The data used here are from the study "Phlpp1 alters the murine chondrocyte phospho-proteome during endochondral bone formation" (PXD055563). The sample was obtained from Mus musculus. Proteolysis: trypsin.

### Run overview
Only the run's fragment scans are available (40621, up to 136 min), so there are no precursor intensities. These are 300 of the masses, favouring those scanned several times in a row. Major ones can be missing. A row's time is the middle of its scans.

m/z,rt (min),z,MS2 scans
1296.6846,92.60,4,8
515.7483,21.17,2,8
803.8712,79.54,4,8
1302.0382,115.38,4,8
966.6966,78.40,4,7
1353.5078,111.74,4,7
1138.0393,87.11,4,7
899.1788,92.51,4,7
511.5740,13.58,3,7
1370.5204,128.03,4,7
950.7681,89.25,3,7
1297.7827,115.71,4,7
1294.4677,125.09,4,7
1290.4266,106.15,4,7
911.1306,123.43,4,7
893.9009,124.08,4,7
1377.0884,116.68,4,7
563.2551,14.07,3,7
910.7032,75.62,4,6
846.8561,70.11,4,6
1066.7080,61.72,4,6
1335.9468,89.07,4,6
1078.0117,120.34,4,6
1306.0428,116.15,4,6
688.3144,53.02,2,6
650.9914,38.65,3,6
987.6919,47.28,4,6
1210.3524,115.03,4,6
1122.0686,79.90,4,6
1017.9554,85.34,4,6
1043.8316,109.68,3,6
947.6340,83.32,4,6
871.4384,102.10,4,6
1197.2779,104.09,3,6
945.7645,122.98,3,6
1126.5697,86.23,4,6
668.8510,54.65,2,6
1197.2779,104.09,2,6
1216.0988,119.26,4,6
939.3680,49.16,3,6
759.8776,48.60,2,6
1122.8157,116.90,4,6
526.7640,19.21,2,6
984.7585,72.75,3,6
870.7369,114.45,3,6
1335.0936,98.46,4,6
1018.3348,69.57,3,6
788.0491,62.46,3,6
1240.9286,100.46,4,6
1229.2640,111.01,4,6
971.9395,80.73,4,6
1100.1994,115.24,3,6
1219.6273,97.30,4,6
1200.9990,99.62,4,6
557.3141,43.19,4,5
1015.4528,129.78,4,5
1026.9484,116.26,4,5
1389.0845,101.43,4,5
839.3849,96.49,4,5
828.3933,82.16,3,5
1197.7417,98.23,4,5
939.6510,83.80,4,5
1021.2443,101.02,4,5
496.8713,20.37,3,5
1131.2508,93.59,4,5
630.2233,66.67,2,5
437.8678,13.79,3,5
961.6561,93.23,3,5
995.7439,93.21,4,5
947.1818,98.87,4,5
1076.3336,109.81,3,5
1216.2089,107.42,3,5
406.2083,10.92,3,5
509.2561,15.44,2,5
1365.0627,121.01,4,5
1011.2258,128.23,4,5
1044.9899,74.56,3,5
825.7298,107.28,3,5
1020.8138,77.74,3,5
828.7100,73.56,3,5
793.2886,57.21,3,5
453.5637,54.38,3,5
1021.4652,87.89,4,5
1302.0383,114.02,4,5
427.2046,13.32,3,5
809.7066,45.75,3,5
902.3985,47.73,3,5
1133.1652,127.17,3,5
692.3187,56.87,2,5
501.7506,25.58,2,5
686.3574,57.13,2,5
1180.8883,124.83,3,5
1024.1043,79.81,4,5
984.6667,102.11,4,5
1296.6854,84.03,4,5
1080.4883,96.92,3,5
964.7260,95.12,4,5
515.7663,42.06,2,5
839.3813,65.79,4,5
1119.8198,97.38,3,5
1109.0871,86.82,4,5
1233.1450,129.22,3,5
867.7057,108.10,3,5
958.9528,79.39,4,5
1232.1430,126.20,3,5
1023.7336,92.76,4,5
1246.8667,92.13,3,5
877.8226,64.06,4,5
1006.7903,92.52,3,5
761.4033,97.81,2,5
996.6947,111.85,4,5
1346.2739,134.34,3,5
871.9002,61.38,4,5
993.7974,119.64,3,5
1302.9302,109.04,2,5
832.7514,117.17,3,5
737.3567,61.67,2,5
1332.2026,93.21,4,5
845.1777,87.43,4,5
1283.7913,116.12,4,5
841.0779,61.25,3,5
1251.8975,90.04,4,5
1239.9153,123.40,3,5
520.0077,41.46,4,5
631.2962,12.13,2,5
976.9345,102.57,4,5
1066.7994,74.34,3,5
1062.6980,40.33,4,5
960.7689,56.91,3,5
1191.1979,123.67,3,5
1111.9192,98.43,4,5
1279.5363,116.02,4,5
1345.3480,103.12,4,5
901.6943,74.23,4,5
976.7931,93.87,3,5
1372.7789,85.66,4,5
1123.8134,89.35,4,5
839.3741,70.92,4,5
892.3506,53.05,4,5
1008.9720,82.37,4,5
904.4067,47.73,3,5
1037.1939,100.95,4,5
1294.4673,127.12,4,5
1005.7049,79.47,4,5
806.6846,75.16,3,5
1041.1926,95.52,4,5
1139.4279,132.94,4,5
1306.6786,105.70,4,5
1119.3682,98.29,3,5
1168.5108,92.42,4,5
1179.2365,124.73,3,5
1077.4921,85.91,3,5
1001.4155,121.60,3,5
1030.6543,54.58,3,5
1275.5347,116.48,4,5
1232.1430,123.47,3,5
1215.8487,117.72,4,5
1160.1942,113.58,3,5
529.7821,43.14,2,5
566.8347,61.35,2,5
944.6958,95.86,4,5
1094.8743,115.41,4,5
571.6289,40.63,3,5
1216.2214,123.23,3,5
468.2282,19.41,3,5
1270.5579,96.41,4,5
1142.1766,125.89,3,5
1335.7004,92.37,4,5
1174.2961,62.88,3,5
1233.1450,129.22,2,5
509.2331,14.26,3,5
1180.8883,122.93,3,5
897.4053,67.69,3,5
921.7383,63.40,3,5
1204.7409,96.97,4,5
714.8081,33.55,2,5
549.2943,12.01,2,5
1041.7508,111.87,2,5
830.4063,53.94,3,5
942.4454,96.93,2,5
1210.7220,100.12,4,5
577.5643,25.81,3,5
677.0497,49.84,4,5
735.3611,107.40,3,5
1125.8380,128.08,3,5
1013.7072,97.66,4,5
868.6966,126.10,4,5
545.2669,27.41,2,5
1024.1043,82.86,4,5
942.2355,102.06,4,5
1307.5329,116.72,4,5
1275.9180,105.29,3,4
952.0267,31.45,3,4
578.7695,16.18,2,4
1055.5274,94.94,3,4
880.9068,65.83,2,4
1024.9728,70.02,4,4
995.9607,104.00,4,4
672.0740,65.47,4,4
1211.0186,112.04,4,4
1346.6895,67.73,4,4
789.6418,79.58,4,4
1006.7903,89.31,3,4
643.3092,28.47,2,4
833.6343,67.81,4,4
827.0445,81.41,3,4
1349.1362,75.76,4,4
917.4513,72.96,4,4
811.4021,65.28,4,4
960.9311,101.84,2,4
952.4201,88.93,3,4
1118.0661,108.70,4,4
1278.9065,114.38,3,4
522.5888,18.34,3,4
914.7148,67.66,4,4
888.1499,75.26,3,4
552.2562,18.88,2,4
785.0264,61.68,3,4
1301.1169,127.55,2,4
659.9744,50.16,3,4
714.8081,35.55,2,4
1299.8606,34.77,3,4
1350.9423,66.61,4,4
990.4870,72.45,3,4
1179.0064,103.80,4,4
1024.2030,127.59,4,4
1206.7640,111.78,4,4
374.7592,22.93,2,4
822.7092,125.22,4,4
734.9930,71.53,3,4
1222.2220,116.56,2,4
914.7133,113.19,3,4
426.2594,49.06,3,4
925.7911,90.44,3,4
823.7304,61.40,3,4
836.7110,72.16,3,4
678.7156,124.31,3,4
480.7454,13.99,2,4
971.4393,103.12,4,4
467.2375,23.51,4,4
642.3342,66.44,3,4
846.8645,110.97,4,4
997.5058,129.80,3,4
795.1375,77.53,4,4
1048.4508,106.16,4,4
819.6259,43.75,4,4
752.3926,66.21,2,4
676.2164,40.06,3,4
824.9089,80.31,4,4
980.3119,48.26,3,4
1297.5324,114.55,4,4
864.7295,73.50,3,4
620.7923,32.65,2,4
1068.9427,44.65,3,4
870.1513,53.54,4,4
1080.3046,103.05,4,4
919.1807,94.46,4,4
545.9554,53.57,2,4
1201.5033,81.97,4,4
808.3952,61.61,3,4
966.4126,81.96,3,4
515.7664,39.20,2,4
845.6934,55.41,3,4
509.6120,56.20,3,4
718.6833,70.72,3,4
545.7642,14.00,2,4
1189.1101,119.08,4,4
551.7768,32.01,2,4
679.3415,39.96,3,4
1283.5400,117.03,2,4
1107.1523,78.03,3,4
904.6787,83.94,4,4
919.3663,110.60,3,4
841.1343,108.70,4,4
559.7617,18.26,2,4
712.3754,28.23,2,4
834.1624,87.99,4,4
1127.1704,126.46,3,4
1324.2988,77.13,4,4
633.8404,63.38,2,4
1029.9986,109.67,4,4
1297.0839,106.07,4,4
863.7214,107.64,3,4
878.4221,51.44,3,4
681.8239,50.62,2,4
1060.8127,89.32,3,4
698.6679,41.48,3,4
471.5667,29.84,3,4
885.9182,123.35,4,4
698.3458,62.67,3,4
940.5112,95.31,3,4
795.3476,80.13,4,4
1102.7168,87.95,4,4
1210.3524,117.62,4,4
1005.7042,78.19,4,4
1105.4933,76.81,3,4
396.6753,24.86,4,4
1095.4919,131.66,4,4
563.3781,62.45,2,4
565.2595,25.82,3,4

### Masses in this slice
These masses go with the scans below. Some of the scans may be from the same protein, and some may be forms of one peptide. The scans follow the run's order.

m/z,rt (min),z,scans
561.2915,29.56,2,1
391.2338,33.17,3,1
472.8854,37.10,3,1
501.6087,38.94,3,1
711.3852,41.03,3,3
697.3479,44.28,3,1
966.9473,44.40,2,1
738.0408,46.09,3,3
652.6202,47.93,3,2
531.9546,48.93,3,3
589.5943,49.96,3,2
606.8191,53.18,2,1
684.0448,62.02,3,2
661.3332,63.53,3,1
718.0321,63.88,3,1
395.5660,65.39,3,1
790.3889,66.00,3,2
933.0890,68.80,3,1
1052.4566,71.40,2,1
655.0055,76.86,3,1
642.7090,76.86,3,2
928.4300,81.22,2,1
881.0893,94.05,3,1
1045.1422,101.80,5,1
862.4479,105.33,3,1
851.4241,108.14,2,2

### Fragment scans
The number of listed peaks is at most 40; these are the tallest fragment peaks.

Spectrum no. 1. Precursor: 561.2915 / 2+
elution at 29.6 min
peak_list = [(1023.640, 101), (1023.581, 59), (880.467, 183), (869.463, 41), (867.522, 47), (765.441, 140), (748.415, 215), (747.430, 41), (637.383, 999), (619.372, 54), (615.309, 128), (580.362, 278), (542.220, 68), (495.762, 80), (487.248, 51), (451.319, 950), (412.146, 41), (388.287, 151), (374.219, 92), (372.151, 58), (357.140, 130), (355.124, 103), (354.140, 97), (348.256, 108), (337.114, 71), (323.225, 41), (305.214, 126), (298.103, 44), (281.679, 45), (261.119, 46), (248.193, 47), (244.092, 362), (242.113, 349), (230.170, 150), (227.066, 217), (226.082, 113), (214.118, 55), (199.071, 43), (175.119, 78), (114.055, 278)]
Likeliest peptide: [+42.0106]-AQDQGEK[+304.2071]
Match probability: 0.99
Alternative assignments: none close
Assigned peaks:
m/z 451.32: y1
m/z 580.36: y2
m/z 637.38: y3
m/z 765.44: y4
m/z 880.47: y5
m/z 114.06: b1
m/z 242.11: b2
m/z 357.14: b3
m/z 542.22: b5
m/z 619.37: y3-H2O
m/z 747.43: y4-H2O
m/z 748.42: y4-NH3
m/z 374.22: y4-H2O++
m/z 495.76: y6-H2O++
m/z 214.12: a2
m/z 244.09: internal QD
m/z 372.15: internal QDQ
m/z 305.21: cleaved tag

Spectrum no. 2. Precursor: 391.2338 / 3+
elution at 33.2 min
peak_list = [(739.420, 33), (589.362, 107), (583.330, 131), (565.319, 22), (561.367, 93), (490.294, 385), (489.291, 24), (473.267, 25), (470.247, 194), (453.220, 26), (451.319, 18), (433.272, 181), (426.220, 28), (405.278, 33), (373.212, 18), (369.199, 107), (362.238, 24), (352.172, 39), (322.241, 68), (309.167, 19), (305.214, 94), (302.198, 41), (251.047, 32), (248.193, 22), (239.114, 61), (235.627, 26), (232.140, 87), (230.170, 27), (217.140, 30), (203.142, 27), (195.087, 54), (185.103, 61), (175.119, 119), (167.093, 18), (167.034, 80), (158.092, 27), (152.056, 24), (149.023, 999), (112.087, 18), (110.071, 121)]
Likeliest peptide: [+304.2071]-QGVLTHGR
Match probability: 0.99
Alternative assignments: none close
Assigned peaks:
m/z 175.12: y1
m/z 232.14: y2
m/z 369.20: y3
m/z 185.10: y3++
m/z 470.25: y4
m/z 235.63: y4++
m/z 583.33: y5
m/z 739.42: y7
m/z 433.27: b1
m/z 490.29: b2
m/z 589.36: b3
m/z 158.09: y1-NH3
m/z 352.17: y3-NH3
m/z 453.22: y4-NH3
m/z 565.32: y5-H2O
m/z 473.27: b2-NH3
m/z 405.28: a1
m/z 561.37: a3
m/z 167.09: internal HG-CO
m/z 195.09: internal HG
m/z 239.11: internal TH
m/z 110.07: imm H
m/z 112.09: imm R-NH3
m/z 305.21: cleaved tag

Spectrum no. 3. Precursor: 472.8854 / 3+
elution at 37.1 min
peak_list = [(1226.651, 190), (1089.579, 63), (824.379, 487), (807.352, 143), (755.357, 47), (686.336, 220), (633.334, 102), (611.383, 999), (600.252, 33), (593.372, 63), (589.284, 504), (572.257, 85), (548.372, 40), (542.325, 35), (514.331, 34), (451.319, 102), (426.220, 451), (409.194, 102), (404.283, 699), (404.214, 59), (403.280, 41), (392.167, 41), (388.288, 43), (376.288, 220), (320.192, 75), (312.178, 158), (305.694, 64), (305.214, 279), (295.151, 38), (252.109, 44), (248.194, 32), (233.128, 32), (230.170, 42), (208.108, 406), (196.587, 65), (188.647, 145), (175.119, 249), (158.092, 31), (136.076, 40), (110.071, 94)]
Likeliest peptide: [+304.2071]-VC[+57.0215]S[+79.9663]PYNHR
Match probability: 0.99
Alternative assignments: none close
Assigned peaks:
m/z 175.12: y1
m/z 312.18: y2
m/z 426.22: y3
m/z 589.28: y4
m/z 686.34: y5
m/z 404.28: b1
m/z 158.09: y1-NH3
m/z 409.19: y3-NH3
m/z 572.26: y4-NH3
m/z 755.36: y6-H3PO4
m/z 633.33: b3-H3PO4
m/z 376.29: a1
m/z 252.11: internal NH
m/z 110.07: imm H
m/z 136.08: imm Y
m/z 305.21: cleaved tag

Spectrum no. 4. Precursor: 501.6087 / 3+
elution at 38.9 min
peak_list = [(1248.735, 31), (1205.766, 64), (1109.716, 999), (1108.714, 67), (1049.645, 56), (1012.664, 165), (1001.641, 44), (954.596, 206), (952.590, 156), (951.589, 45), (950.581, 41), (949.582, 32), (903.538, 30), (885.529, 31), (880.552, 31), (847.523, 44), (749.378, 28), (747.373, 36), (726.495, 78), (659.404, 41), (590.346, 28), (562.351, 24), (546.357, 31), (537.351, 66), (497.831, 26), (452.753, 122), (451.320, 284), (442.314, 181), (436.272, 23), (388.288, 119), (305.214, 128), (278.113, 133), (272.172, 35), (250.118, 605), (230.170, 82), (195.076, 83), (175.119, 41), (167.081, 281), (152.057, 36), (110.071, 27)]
Likeliest peptide: [+304.2071]-ASVPPT[+79.9663]DK[+304.2071]
Match probability: 0.90
Alternative assignments: none close
Assigned peaks:
m/z 451.32: y1
m/z 747.37: y3
m/z 562.35: b3
m/z 659.40: b4
m/z 305.21: cleaved tag

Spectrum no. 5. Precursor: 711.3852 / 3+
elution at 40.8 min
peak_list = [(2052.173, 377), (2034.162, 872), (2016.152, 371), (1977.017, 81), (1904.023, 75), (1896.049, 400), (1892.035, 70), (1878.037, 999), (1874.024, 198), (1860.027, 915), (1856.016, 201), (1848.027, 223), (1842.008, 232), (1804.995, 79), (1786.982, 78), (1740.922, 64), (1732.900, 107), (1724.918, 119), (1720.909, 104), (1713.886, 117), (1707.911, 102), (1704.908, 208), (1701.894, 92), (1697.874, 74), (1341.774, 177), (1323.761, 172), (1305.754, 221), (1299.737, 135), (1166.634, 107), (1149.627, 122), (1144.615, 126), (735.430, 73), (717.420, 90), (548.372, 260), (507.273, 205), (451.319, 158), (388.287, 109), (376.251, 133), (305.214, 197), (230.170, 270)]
Likeliest peptide: [+304.2071]-ASTSK[+304.2071]SES[+79.9663]SQK[+304.2071]
Match probability: 0.45
Alternative assignments: [+304.2071]-ASTSK[+304.2071]SESS[+79.9663]QK[+304.2071] - 0.45
Assigned peaks (top candidate):
m/z 451.32: y1
m/z 376.25: b1
m/z 1299.74: b7
m/z 735.43: y4-H3PO4
m/z 305.21: cleaved tag

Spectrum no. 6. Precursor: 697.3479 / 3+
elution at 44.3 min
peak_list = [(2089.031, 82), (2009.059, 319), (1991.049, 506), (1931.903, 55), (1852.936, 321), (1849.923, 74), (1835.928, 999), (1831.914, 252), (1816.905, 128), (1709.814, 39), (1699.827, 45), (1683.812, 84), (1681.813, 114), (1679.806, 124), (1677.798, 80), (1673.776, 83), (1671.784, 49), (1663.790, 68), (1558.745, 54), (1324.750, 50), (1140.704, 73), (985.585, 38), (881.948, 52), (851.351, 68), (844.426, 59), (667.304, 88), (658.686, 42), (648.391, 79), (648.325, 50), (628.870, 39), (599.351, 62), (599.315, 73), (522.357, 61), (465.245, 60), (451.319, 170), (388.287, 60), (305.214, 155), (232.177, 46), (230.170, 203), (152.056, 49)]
Likeliest peptide: [+304.2071]-C[+57.0215]SDS[+79.9663]DEEK[+304.2071]K[+304.2071]
Match probability: 0.85
Alternative assignments: none close
Assigned peaks:
m/z 451.32: y1
m/z 628.87: y5++
m/z 465.25: b1
m/z 667.30: b3
m/z 851.35: b5-H3PO4
m/z 305.21: cleaved tag

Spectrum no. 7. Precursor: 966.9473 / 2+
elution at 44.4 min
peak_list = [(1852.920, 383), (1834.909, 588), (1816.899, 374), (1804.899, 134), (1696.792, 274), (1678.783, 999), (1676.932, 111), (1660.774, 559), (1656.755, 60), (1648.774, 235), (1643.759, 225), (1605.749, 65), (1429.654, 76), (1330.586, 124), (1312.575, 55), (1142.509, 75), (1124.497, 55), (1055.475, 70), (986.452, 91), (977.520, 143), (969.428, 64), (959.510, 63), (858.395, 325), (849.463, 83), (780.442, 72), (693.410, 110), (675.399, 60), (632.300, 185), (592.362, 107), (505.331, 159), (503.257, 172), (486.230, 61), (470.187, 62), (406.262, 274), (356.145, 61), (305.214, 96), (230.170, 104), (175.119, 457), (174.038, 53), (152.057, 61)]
Likeliest peptide: [+304.2071]-TVSTSS[+79.9663]QPEENVDR
Match probability: 0.98
Alternative assignments: none close
Assigned peaks:
m/z 175.12: y1
m/z 503.26: y4
m/z 632.30: y5
m/z 858.40: y7
m/z 986.45: y8
m/z 406.26: b1
m/z 505.33: b2
m/z 592.36: b3
m/z 693.41: b4
m/z 780.44: b5
m/z 1643.76: b12
m/z 486.23: y4-NH3
m/z 969.43: y8-NH3
m/z 1055.48: y9-H3PO4
m/z 1142.51: y10-H3PO4
m/z 1330.59: y12-H3PO4
m/z 1429.65: y13-H3PO4
m/z 675.40: b4-H2O
m/z 849.46: b6-H3PO4
m/z 977.52: b7-H3PO4
m/z 356.15: internal PEE
m/z 470.19: internal PEEN
m/z 305.21: cleaved tag

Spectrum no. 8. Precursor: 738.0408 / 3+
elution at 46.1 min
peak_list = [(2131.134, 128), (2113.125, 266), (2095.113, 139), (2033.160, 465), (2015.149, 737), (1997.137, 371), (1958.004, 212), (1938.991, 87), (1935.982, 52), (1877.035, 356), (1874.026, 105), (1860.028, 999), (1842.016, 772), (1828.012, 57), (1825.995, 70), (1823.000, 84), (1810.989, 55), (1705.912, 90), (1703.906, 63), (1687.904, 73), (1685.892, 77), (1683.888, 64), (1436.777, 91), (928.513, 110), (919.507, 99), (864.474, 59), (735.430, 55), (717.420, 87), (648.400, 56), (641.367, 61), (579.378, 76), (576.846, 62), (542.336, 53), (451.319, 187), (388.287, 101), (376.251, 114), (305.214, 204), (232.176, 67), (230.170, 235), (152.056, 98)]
Likeliest peptide: [+304.2071]-ASTSK[+304.2071]S[+79.9663]ESS[+79.9663]QK[+304.2071]
Match probability: 0.60
Alternative assignments: [+304.2071]-ASTSK[+304.2071]S[+79.9663]ES[+79.9663]SQK[+304.2071] - 0.15; [+304.2071]-AS[+79.9663]TSK[+304.2071]SESS[+79.9663]QK[+304.2071] - 0.05
Assigned peaks (top candidate):
m/z 451.32: y1
m/z 579.38: y2
m/z 376.25: b1
m/z 542.34: b5++
m/z 648.40: y3-H3PO4
m/z 735.43: y4-H3PO4
m/z 864.47: y5-H3PO4
m/z 576.85: b6-H3PO4++
m/z 641.37: b7-H3PO4++
m/z 305.21: cleaved tag

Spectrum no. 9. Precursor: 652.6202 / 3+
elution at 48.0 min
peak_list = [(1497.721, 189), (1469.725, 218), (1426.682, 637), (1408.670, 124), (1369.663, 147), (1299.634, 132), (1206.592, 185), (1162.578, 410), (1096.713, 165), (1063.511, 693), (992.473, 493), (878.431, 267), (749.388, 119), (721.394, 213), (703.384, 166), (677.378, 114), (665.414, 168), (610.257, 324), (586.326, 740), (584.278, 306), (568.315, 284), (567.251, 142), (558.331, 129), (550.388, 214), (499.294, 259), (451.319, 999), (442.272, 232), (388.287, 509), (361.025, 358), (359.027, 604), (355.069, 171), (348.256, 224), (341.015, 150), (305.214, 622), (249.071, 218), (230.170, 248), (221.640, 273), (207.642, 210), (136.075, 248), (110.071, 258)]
Likeliest peptide: [+304.2071]-HGSYENAVHS[+79.9663]GALDD
Match probability: 0.99
Alternative assignments: none close
Assigned peaks:
m/z 249.07: y2
m/z 442.27: b1
m/z 221.64: b1++
m/z 499.29: b2
m/z 586.33: b3
m/z 749.39: b4
m/z 878.43: b5
m/z 992.47: b6
m/z 1063.51: b7
m/z 1162.58: b8
m/z 1299.63: b9
m/z 568.32: b3-H2O
m/z 558.33: a3
m/z 721.39: a4
m/z 110.07: imm H
m/z 136.08: imm Y
m/z 305.21: cleaved tag

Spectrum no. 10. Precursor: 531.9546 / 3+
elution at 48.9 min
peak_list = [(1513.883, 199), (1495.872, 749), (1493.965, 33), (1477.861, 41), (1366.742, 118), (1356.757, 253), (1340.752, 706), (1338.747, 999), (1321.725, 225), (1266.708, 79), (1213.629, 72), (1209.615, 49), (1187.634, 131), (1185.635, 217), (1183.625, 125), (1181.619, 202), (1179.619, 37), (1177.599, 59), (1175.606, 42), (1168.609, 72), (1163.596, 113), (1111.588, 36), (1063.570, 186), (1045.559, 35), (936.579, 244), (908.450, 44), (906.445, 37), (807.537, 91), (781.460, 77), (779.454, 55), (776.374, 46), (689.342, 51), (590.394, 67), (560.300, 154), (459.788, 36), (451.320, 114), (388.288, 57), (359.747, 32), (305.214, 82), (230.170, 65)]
Likeliest peptide: [+304.2071]-AS[+79.9663]DESLRK[+304.2071]
Match probability: 0.90
Alternative assignments: none close
Assigned peaks:
m/z 451.32: y1
m/z 807.54: y4
m/z 936.58: y5
m/z 590.39: y2-NH3
m/z 459.79: y5-H2O++
m/z 560.30: b3-H3PO4
m/z 689.34: b4-H3PO4
m/z 776.37: b5-H3PO4
m/z 1045.56: b7-H3PO4
m/z 305.21: cleaved tag

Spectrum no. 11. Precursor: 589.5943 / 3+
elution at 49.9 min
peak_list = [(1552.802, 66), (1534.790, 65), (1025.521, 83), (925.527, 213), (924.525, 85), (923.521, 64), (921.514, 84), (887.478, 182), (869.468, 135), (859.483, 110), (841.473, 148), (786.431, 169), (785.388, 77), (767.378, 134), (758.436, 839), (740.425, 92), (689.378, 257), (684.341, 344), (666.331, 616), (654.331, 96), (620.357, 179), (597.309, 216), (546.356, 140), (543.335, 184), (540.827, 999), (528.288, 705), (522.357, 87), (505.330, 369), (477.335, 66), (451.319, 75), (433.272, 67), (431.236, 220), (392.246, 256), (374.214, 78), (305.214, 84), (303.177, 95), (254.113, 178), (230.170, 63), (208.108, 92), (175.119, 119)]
Likeliest peptide: [+304.2071]-SLDS[+79.9663]PTSS[+79.9663]PGAGAR
Match probability: 0.95
Alternative assignments: none close
Assigned peaks:
m/z 175.12: y1
m/z 303.18: y3
m/z 374.21: y4
m/z 431.24: y5
m/z 528.29: y6
m/z 392.25: b1
m/z 505.33: b2
m/z 620.36: b3
m/z 597.31: y7-H3PO4
m/z 684.34: y8-H3PO4
m/z 785.39: y9-H3PO4
m/z 689.38: b4-H3PO4
m/z 786.43: b5-H3PO4
m/z 887.48: b6-H3PO4
m/z 477.34: a2
m/z 305.21: cleaved tag

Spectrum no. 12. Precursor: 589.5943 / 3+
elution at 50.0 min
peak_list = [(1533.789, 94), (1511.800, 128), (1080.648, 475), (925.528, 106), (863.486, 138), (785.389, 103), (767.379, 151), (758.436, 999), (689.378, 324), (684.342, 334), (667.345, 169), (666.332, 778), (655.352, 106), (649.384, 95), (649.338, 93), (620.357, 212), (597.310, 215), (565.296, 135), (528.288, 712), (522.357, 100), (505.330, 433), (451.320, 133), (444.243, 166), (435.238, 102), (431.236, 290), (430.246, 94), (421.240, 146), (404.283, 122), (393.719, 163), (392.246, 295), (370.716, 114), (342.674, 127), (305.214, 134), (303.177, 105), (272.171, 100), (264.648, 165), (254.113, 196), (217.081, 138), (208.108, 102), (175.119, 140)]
The same precursor as scan 11 and at about the same time. Recurring here: scan 11's b1, b2, b3, y1, y3, y5 and y6.
Likeliest peptide: [+304.2071]-SLDS[+79.9663]PTSS[+79.9663]PGAGAR
Match probability: 0.98
Alternative assignments: none close
Assigned peaks:
m/z 175.12: y1
m/z 303.18: y3
m/z 431.24: y5
m/z 528.29: y6
m/z 264.65: y6++
m/z 392.25: b1
m/z 505.33: b2
m/z 620.36: b3
m/z 597.31: y7-H3PO4
m/z 684.34: y8-H3PO4
m/z 342.67: y8-H3PO4++
m/z 785.39: y9-H3PO4
m/z 689.38: b4-H3PO4
m/z 305.21: cleaved tag

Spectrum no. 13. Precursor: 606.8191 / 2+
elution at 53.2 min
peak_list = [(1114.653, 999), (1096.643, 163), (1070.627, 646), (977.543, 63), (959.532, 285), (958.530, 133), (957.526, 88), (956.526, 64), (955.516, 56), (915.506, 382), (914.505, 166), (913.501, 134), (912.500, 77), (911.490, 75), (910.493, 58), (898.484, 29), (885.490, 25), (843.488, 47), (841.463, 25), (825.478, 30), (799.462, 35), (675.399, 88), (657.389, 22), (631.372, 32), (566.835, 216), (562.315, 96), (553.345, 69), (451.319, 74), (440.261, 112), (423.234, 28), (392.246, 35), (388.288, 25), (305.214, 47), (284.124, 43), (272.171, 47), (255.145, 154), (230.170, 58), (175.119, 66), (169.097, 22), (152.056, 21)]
Likeliest peptide: [+304.2071]-STS[+79.9663]LPAPR
Match probability: 0.60
Alternative assignments: [+304.2071]-ST[+79.9663]SLPAPR - 0.35
Assigned peaks (top candidate):
m/z 175.12: y1
m/z 272.17: y2
m/z 440.26: y4
m/z 553.35: y5
m/z 392.25: b1
m/z 255.15: y2-NH3
m/z 423.23: y4-NH3
m/z 562.32: b3-H3PO4
m/z 675.40: b4-H3PO4
m/z 843.49: b6-H3PO4
m/z 305.21: cleaved tag

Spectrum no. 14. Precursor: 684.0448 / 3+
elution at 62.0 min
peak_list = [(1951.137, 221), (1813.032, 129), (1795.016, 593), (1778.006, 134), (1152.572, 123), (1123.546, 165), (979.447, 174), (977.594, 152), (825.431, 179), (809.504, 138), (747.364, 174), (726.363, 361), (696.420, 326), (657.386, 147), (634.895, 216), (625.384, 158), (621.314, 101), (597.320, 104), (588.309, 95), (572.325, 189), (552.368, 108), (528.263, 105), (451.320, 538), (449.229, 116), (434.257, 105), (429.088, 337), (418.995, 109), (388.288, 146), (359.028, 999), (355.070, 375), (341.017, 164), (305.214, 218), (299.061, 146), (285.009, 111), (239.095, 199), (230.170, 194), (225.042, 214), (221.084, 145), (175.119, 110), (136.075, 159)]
Likeliest peptide: [+304.2071]-SRSLSAS[+79.9663]PALGSTK[+304.2071]
Match probability: 0.60
Alternative assignments: [+304.2071]-SRSLS[+79.9663]ASPALGSTK[+304.2071] - 0.20
Assigned peaks (top candidate):
m/z 451.32: y1
m/z 552.37: y2
m/z 696.42: y4
m/z 809.50: y5
m/z 977.59: y7
m/z 621.31: b9++
m/z 528.26: b7-H2O++
m/z 1152.57: b8-H2O
m/z 572.33: b9-H3PO4++
m/z 305.21: cleaved tag

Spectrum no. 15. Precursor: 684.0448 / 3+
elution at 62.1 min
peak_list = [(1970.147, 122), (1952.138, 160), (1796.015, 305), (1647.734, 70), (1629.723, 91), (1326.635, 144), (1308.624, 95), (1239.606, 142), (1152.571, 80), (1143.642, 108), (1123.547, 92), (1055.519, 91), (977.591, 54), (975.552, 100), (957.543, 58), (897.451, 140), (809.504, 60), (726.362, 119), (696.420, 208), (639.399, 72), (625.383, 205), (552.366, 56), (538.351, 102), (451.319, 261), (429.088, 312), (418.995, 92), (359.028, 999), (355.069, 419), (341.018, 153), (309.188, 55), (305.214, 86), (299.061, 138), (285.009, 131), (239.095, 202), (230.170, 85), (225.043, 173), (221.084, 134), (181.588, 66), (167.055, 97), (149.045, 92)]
Likeliest peptide: [+304.2071]-SRS[+79.9663]LSASPALGSTK[+304.2071]
Match probability: 0.65
Alternative assignments: [+304.2071]-S[+79.9663]RSLSASPALGSTK[+304.2071] - 0.30
Assigned peaks (top candidate):
m/z 451.32: y1
m/z 552.37: y2
m/z 639.40: y3
m/z 696.42: y4
m/z 809.50: y5
m/z 977.59: y7
m/z 309.19: b3-H3PO4++
m/z 897.45: b5-H2O
m/z 975.55: b7-H3PO4
m/z 1055.52: b7-H2O
m/z 1152.57: b8-H2O
m/z 1143.64: b9-H3PO4
m/z 305.21: cleaved tag

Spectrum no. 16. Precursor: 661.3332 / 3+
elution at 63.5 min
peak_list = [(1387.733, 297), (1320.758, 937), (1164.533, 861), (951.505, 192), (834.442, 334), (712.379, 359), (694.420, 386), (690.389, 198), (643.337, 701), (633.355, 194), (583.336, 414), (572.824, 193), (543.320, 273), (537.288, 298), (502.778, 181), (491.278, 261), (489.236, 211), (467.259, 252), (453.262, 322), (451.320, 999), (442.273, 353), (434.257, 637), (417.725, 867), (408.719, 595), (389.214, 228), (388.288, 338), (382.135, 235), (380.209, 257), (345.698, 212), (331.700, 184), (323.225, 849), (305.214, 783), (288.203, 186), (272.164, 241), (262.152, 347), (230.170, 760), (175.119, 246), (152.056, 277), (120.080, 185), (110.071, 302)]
Likeliest peptide: [+304.2071]-GEVESDGAVTSAGTEIR
Match probability: 0.30
Alternative assignments: none close
Assigned peaks:
m/z 175.12: y1
m/z 288.20: y2
m/z 834.44: y8
m/z 417.73: y8++
m/z 467.26: y9++
m/z 502.78: y10++
m/z 408.72: y8-H2O++

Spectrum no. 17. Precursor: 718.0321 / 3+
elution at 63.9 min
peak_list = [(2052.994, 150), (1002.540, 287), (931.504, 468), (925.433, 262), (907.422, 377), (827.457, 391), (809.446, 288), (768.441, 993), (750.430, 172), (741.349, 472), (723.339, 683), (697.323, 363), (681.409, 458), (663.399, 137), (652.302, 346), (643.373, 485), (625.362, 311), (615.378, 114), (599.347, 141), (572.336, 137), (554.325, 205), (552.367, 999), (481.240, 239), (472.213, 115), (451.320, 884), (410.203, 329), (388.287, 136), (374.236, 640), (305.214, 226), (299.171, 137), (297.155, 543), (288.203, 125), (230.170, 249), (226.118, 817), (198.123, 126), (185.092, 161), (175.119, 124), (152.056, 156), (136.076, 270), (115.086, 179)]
Likeliest peptide: [+304.2071]-S[+79.9663]PTAPSPQAYSETK[+304.2071]
Match probability: 0.99
Alternative assignments: none close
Assigned peaks:
m/z 451.32: y1
m/z 552.37: y2
m/z 681.41: y3
m/z 768.44: y4
m/z 931.50: y5
m/z 1002.54: y6
m/z 472.21: b1
m/z 741.35: b4
m/z 925.43: b6
m/z 663.40: y3-H2O
m/z 750.43: y4-H2O
m/z 572.34: b3-H3PO4
m/z 652.30: b3-H2O
m/z 643.37: b4-H3PO4
m/z 723.34: b4-H2O
m/z 827.46: b6-H3PO4
m/z 907.42: b6-H2O
m/z 185.09: internal PS
m/z 198.12: internal PQ-CO
m/z 226.12: internal PQ
m/z 297.16: internal PQA
m/z 410.20: internal PSPQ
m/z 481.24: internal PSPQA
m/z 136.08: imm Y
m/z 305.21: cleaved tag

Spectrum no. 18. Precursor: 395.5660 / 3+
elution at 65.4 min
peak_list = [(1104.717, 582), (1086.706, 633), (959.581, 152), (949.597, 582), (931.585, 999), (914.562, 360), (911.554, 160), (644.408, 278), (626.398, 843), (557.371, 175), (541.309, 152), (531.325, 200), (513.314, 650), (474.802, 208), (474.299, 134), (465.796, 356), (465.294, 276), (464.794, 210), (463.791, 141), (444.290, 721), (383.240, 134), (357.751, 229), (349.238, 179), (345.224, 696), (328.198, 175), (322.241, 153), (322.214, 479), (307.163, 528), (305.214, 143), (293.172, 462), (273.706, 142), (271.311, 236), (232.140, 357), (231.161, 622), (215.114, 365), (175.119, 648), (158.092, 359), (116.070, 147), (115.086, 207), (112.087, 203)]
Likeliest peptide: [+304.2071]-RLS[+79.9663]VLGR
Match probability: 0.95
Alternative assignments: none close
Assigned peaks:
m/z 175.12: y1
m/z 232.14: y2
m/z 345.22: y3
m/z 444.29: y4
m/z 231.16: b1++
m/z 158.09: y1-NH3
m/z 215.11: y2-NH3
m/z 328.20: y3-NH3
m/z 513.31: y5-H3PO4
m/z 626.40: y6-H3PO4
m/z 557.37: b2-NH3
m/z 322.21: b3-H3PO4++
m/z 112.09: imm R-NH3
m/z 305.21: cleaved tag

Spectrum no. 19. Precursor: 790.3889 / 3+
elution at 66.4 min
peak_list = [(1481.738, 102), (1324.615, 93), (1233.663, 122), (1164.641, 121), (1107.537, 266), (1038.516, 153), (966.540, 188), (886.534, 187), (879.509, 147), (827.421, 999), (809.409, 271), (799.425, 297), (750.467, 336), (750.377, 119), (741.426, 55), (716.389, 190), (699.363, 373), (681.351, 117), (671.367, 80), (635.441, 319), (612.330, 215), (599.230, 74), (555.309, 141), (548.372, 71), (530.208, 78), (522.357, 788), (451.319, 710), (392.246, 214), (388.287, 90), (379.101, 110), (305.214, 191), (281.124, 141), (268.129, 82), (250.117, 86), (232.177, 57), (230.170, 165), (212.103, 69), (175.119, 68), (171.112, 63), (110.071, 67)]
Likeliest peptide: [+304.2071]-SYGSQPNS[+79.9663]PTSEDLAK[+304.2071]
Match probability: 0.98
Alternative assignments: none close
Assigned peaks:
m/z 451.32: y1
m/z 522.36: y2
m/z 635.44: y3
m/z 750.47: y4
m/z 879.51: y5
m/z 966.54: y6
m/z 1164.64: y8
m/z 392.25: b1
m/z 555.31: b2
m/z 612.33: b3
m/z 699.36: b4
m/z 827.42: b5
m/z 1038.52: b7
m/z 1233.66: y9-H3PO4
m/z 681.35: b4-H2O
m/z 809.41: b5-H2O
m/z 1107.54: b8-H3PO4
m/z 671.37: a4
m/z 799.43: a5
m/z 212.10: internal PN
m/z 379.10: internal PNS[+79.9663]
m/z 530.21: internal PTSED
m/z 305.21: cleaved tag

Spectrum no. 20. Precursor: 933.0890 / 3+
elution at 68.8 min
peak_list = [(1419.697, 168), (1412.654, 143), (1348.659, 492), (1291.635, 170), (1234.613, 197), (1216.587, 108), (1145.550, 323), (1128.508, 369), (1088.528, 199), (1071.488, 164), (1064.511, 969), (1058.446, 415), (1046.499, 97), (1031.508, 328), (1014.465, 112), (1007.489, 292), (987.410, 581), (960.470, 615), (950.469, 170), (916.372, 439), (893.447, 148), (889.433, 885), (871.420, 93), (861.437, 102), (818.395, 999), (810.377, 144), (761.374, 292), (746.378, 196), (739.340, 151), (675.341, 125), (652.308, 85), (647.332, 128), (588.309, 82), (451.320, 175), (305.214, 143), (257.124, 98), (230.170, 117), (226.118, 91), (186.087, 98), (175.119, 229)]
Likeliest peptide: [+304.2071]-SEGS[+79.9663]GGGAAAGGAAGGGLGGGFASSSM[+15.9949]GVR
Match probability: 0.75
Alternative assignments: [+304.2071]-S[+79.9663]EGSGGGAAAGGAAGGGLGGGFASSSM[+15.9949]GVR - 0.20
Assigned peaks (top candidate):
m/z 175.12: y1
m/z 652.31: y6
m/z 739.34: y7
m/z 810.38: y8
m/z 1014.47: y10
m/z 1071.49: y11
m/z 1128.51: y12
m/z 1412.65: y16
m/z 916.37: b7
m/z 987.41: b8
m/z 1058.45: b9
m/z 588.31: y6-CH4SO
m/z 675.34: y7-CH4SO
m/z 746.38: y8-CH4SO
m/z 893.45: y9-CH4SO
m/z 950.47: y10-CH4SO
m/z 1007.49: y11-CH4SO
m/z 1064.51: y12-CH4SO
m/z 1234.61: y14-CH4SO
m/z 1291.64: y15-CH4SO
m/z 1348.66: y16-CH4SO
m/z 1419.70: y17-CH4SO
m/z 647.33: b4-H3PO4
m/z 761.37: b6-H3PO4
m/z 818.40: b7-H3PO4
m/z 889.43: b8-H3PO4
m/z 960.47: b9-H3PO4
m/z 1031.51: b10-H3PO4
m/z 1088.53: b11-H3PO4
m/z 1145.55: b12-H3PO4
m/z 1216.59: b13-H3PO4
m/z 186.09: internal GGA
m/z 257.12: internal GGAA
m/z 305.21: cleaved tag

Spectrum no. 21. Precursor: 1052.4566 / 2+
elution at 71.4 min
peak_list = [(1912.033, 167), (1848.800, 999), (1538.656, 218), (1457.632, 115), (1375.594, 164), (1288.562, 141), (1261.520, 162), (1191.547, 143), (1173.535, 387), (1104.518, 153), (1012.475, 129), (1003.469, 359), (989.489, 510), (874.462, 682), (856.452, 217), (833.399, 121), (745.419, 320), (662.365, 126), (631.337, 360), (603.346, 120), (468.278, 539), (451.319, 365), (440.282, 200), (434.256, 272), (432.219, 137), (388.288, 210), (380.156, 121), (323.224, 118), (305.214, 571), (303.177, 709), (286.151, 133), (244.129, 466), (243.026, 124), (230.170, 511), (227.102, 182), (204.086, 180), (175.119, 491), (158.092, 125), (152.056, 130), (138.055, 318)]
Likeliest peptide: [+304.2071]-YYSDS[+79.9663]DDELTVEQR
Match probability: 0.99
Alternative assignments: none close
Assigned peaks:
m/z 175.12: y1
m/z 303.18: y2
m/z 432.22: y3
m/z 745.42: y6
m/z 874.46: y7
m/z 989.49: y8
m/z 1104.52: y9
m/z 468.28: b1
m/z 631.34: b2
m/z 833.40: b4
m/z 158.09: y1-NH3
m/z 286.15: y2-NH3
m/z 856.45: y7-H2O
m/z 1173.54: y10-H3PO4
m/z 1288.56: y11-H3PO4
m/z 1375.59: y12-H3PO4
m/z 1538.66: y13-H3PO4
m/z 1261.52: b8-H3PO4
m/z 440.28: a1
m/z 603.35: a2
m/z 1003.47: precursor-H3PO4++
m/z 305.21: cleaved tag

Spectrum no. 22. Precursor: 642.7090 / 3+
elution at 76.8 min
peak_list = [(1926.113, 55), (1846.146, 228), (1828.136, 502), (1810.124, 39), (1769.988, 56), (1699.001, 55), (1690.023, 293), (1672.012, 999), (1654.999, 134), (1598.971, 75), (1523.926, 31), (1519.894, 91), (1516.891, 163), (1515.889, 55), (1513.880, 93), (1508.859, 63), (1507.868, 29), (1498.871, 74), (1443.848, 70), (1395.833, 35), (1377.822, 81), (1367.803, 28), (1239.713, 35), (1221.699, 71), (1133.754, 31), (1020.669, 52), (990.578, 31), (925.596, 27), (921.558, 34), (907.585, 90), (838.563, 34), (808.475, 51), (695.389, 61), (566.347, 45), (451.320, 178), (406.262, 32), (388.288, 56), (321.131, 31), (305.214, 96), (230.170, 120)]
Likeliest peptide: [+304.2071]-TK[+304.2071]S[+79.9663]LLEDK[+304.2071]
Match probability: 0.99
Alternative assignments: none close
Assigned peaks:
m/z 451.32: y1
m/z 566.35: y2
m/z 695.39: y3
m/z 808.48: y4
m/z 921.56: y5
m/z 406.26: b1
m/z 838.56: b2
m/z 990.58: y6-H3PO4
m/z 907.59: b3-H3PO4
m/z 1020.67: b4-H3PO4
m/z 1133.75: b5-H3PO4
m/z 1377.82: b7-H3PO4
m/z 1926.11: precursor
m/z 305.21: cleaved tag

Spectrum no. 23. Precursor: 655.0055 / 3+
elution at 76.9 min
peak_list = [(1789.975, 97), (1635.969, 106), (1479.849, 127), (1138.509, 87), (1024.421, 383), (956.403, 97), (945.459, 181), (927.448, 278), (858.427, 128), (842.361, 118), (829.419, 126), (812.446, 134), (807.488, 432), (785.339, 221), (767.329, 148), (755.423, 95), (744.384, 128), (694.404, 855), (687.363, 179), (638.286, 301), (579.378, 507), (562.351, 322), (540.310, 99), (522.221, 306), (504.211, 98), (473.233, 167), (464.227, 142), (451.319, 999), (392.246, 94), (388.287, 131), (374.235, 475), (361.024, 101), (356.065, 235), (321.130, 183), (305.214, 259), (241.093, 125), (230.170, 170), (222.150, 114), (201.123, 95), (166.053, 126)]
Likeliest peptide: [+304.2071]-S[+79.9663]PSEGNSLLDQK[+304.2071]
Match probability: 0.95
Alternative assignments: none close
Assigned peaks:
m/z 451.32: y1
m/z 579.38: y2
m/z 694.40: y3
m/z 807.49: y4
m/z 785.34: b4
m/z 842.36: b5
m/z 956.40: b6
m/z 562.35: y2-NH3
m/z 638.29: b3-H2O
m/z 687.36: b4-H3PO4
m/z 767.33: b4-H2O
m/z 744.38: b5-H3PO4
m/z 858.43: b6-H3PO4
m/z 945.46: b7-H3PO4
m/z 1138.51: b8-H2O
m/z 201.12: internal SL
m/z 305.21: cleaved tag

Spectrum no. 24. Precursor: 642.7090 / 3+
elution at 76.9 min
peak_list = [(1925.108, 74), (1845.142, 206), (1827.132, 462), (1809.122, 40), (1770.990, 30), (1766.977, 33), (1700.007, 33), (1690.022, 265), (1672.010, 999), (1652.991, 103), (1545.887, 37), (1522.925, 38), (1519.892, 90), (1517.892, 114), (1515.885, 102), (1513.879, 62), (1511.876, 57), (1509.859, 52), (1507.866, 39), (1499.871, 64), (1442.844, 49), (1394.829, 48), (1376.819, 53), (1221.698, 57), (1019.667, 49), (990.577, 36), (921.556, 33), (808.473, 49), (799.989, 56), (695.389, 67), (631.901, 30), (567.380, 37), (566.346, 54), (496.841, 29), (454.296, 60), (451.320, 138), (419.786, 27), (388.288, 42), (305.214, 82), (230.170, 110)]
The same precursor as scan 22 and at about the same time. The peaks in common include that scan's y1, y2, y3, y4 and y5.
Likeliest peptide: [+304.2071]-TK[+304.2071]S[+79.9663]LLEDK[+304.2071]
Match probability: 0.85
Alternative assignments: none close
Assigned peaks:
m/z 451.32: y1
m/z 566.35: y2
m/z 695.39: y3
m/z 808.47: y4
m/z 921.56: y5
m/z 419.79: b2++
m/z 990.58: y6-H3PO4
m/z 454.30: b3-H3PO4++
m/z 567.38: b5-H3PO4++
m/z 631.90: b6-H3PO4++
m/z 305.21: cleaved tag

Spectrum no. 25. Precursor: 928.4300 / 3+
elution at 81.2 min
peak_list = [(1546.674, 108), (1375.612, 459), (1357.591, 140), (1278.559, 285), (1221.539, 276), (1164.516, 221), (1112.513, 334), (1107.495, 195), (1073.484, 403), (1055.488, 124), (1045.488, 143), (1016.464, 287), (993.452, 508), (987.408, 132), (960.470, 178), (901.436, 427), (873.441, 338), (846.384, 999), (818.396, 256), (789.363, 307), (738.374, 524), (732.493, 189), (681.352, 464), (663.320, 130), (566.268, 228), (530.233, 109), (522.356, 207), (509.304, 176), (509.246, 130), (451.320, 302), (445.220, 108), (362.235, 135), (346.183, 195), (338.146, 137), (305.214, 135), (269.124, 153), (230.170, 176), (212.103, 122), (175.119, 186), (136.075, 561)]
Likeliest peptide: [+304.2071]-SEGS[+79.9663]GGGAAAGGAAGGGLGGGFASSSMGVR at M+2
Match probability: 0.35
Alternative assignments: [+304.2071]-S[+79.9663]EGSGGGAAAGGAAGGGLGGGFASSSMGVR at M+2 - 0.25
Assigned peaks (top candidate):
m/z 175.12: y1
m/z 1055.49: y11
m/z 1112.51: y12
m/z 987.41: b8
m/z 445.22: y4-NH3
m/z 789.36: y19-H2O++
m/z 818.40: b7-H3PO4
m/z 960.47: b9-H3PO4
m/z 305.21: cleaved tag

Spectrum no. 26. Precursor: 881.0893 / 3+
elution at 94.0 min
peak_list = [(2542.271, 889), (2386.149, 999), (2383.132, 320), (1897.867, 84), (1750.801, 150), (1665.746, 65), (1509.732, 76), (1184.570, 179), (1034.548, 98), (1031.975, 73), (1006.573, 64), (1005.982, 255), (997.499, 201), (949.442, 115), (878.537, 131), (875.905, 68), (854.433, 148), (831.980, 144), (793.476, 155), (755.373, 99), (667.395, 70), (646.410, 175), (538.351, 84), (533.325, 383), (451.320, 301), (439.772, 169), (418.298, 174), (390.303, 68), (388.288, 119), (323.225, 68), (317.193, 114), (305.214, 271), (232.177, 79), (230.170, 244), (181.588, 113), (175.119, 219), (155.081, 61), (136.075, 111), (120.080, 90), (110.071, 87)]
Likeliest peptide: [+304.2071]-IDLFGS[+79.9663]DEEEEDK[+304.2071]EAAR
Match probability: 0.99
Alternative assignments: none close
Assigned peaks:
m/z 175.12: y1
m/z 317.19: y3
m/z 878.54: y5
m/z 439.77: y5++
m/z 1509.73: y10
m/z 755.37: y10++
m/z 418.30: b1
m/z 533.33: b2
m/z 646.41: b3
m/z 793.48: b4
m/z 1750.80: y13-H3PO4
m/z 875.91: y13-H3PO4++
m/z 1897.87: y14-H3PO4
m/z 949.44: y14-H3PO4++
m/z 1005.98: y15-H3PO4++
m/z 1034.55: b7-H3PO4
m/z 1665.75: b12-H3PO4
m/z 390.30: a1
m/z 120.08: imm F
m/z 305.21: cleaved tag

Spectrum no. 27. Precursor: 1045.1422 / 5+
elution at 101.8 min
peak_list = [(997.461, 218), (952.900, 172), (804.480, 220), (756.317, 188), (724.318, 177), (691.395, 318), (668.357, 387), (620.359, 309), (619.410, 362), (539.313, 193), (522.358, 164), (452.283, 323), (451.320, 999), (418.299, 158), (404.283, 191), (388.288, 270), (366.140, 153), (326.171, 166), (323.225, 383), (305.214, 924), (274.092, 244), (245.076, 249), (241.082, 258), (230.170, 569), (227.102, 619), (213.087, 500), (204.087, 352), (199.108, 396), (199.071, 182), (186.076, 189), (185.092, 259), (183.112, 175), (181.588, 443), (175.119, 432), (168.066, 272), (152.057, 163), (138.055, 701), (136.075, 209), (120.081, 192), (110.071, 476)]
Likeliest peptide: none found

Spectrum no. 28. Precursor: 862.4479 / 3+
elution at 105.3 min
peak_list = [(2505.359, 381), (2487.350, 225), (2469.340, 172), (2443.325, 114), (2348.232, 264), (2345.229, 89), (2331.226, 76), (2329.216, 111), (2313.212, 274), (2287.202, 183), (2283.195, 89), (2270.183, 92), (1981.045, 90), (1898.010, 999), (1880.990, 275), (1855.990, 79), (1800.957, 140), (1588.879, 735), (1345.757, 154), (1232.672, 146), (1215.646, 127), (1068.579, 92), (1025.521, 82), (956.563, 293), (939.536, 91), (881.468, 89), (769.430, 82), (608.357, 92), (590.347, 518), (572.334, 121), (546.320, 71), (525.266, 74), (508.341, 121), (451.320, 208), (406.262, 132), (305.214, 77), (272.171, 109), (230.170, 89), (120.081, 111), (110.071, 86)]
Likeliest peptide: [+304.2071]-TTT[+79.9663]PPDSGVLFEGLGISTRPR
Match probability: 0.85
Alternative assignments: [+304.2071]-TT[+79.9663]TPPDSGVLFEGLGISTRPR - 0.05
Assigned peaks (top candidate):
m/z 272.17: y2
m/z 956.56: y9
m/z 1232.67: y11
m/z 1345.76: y12
m/z 1588.88: y15
m/z 1800.96: y17
m/z 1898.01: y18
m/z 406.26: b1
m/z 769.43: y7-NH3
m/z 939.54: y9-NH3
m/z 1068.58: y10-NH3
m/z 1215.65: y11-NH3
m/z 1880.99: y18-NH3
m/z 1981.05: y19-H3PO4
m/z 590.35: b3-H3PO4
m/z 120.08: imm F
m/z 305.21: cleaved tag

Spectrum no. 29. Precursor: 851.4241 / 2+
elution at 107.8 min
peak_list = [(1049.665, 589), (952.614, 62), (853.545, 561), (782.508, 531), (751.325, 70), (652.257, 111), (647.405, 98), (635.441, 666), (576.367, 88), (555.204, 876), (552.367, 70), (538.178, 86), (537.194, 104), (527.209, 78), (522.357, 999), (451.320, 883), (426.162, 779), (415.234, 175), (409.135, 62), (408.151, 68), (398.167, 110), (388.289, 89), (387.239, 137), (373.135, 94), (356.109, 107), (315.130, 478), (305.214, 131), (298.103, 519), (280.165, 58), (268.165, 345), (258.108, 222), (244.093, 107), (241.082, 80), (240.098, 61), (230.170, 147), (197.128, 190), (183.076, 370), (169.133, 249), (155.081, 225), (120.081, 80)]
Likeliest peptide: [+42.0106]-S[+79.9663]ADQEPVAFLAK[+304.2071]
Match probability: 0.99
Alternative assignments: none close
Assigned peaks:
m/z 451.32: y1
m/z 522.36: y2
m/z 635.44: y3
m/z 782.51: y4
m/z 853.55: y5
m/z 952.61: y6
m/z 1049.67: y7
m/z 183.08: b2-H3PO4
m/z 298.10: b3-H3PO4
m/z 426.16: b4-H3PO4
m/z 555.20: b5-H3PO4
m/z 652.26: b6-H3PO4
m/z 751.33: b7-H3PO4
m/z 169.13: internal PV-CO
m/z 197.13: internal PV
m/z 240.10: internal QE-H2O
m/z 244.09: internal DQ
m/z 258.11: internal QE
m/z 268.17: internal PVA
m/z 315.13: internal ADQ
m/z 373.14: internal DQE
m/z 415.23: internal PVAF
m/z 120.08: imm F
m/z 305.21: cleaved tag

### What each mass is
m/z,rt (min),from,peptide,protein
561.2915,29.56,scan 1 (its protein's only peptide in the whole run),[+42.0106]-AQDQGEK[+304.2071],Rpl11 (rests on one peptide)
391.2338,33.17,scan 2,[+304.2071]-QGVLTHGR,Rps6
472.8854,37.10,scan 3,[+304.2071]-VC[+57.0215]S[+79.9663]PYNHR,Topors
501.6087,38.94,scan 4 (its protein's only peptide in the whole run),[+304.2071]-ASVPPT[+79.9663]DK[+304.2071],Vbp1 (rests on one peptide)
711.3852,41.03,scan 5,[+304.2071]-ASTSK[+304.2071]SES[+79.9663]SQK[+304.2071] (site uncertain),Rps6
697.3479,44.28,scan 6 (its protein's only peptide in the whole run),[+304.2071]-C[+57.0215]SDS[+79.9663]DEEK[+304.2071]K[+304.2071],Clint1 (rests on one peptide)
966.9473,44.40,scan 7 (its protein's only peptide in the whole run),[+304.2071]-TVSTSS[+79.9663]QPEENVDR,Abl2 (rests on one peptide)
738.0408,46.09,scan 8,[+304.2071]-ASTSK[+304.2071]S[+79.9663]ESS[+79.9663]QK[+304.2071] (uncertain),"Rps6, if the peptide is right"
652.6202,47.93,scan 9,[+304.2071]-HGSYENAVHS[+79.9663]GALDD,Tcp1
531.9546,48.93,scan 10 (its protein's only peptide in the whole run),[+304.2071]-AS[+79.9663]DESLRK[+304.2071],Slc20a2 (rests on one peptide)
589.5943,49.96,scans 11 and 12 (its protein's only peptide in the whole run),[+304.2071]-SLDS[+79.9663]PTSS[+79.9663]PGAGAR,Gmip (rests on one peptide)
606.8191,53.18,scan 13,[+304.2071]-STS[+79.9663]LPAPR (site uncertain),Topors
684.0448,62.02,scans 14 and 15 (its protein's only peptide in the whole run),[+304.2071]-SRS[+79.9663]LSASPALGSTK[+304.2071] (site uncertain),Nadk (rests on one peptide)
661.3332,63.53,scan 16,[+304.2071]-GEVESDGAVTSAGTEIR (only a guess),"Bod1l, if the peptide is right"
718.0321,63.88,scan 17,[+304.2071]-S[+79.9663]PTAPSPQAYSETK[+304.2071],Cgnl1
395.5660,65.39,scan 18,[+304.2071]-RLS[+79.9663]VLGR,Bod1l (or a close relative)
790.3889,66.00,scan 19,[+304.2071]-SYGSQPNS[+79.9663]PTSEDLAK[+304.2071],Cgnl1
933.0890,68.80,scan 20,[+304.2071]-SEGS[+79.9663]GGGAAAGGAAGGGLGGGFASSSM[+15.9949]GVR (site uncertain),Bmp2k
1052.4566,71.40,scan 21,[+304.2071]-YYSDS[+79.9663]DDELTVEQR,Bod1l
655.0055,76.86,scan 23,[+304.2071]-S[+79.9663]PSEGNSLLDQK[+304.2071],Cgnl1
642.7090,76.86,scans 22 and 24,[+304.2071]-TK[+304.2071]S[+79.9663]LLEDK[+304.2071],Bod1l
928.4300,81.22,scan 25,[+304.2071]-SEGS[+79.9663]GGGAAAGGAAGGGLGGGFASSSMGVR at M+2 (only a guess),"Bmp2k, if the peptide is right"
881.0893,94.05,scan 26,[+304.2071]-IDLFGS[+79.9663]DEEEEDK[+304.2071]EAAR,Eef1d
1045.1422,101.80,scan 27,unknown,-
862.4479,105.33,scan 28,[+304.2071]-TTT[+79.9663]PPDSGVLFEGLGISTRPR (site uncertain),Topors
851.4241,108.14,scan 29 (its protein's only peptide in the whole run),[+42.0106]-S[+79.9663]ADQEPVAFLAK[+304.2071],Cebpz (rests on one peptide)

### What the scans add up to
- Scans 2 and 5: 2 peptides of Small ribosomal subunit protein eS6 (Rps6, P62754). These scans cover residues 65-72 and 239-249 of its 249 residues. Scan 8 may belong here too.
- Scans 3, 13 and 28: 3 peptides of E3 ubiquitin-protein ligase Topors (Topors, Q80Z37). These scans cover residues 205-225, 566-573 and 583-590 of its 1033 residues.
- Scans 17, 19 and 23: 3 peptides of Cingulin-like protein 1 (Cgnl1, Q6AW69). These scans cover residues 196-211, 257-270 and 601-612 of its 1297 residues.
- Scans 18, 21, 22 and 24: 3 peptides of Biorientation of chromosomes in cell division protein 1-like 1 (Bod1l, E9Q6J5). These scans cover residues 478-491, 793-799 and 894-901 of its 3032 residues. 1 of the peptides could also come from a close relative. Scan 16 may belong here too.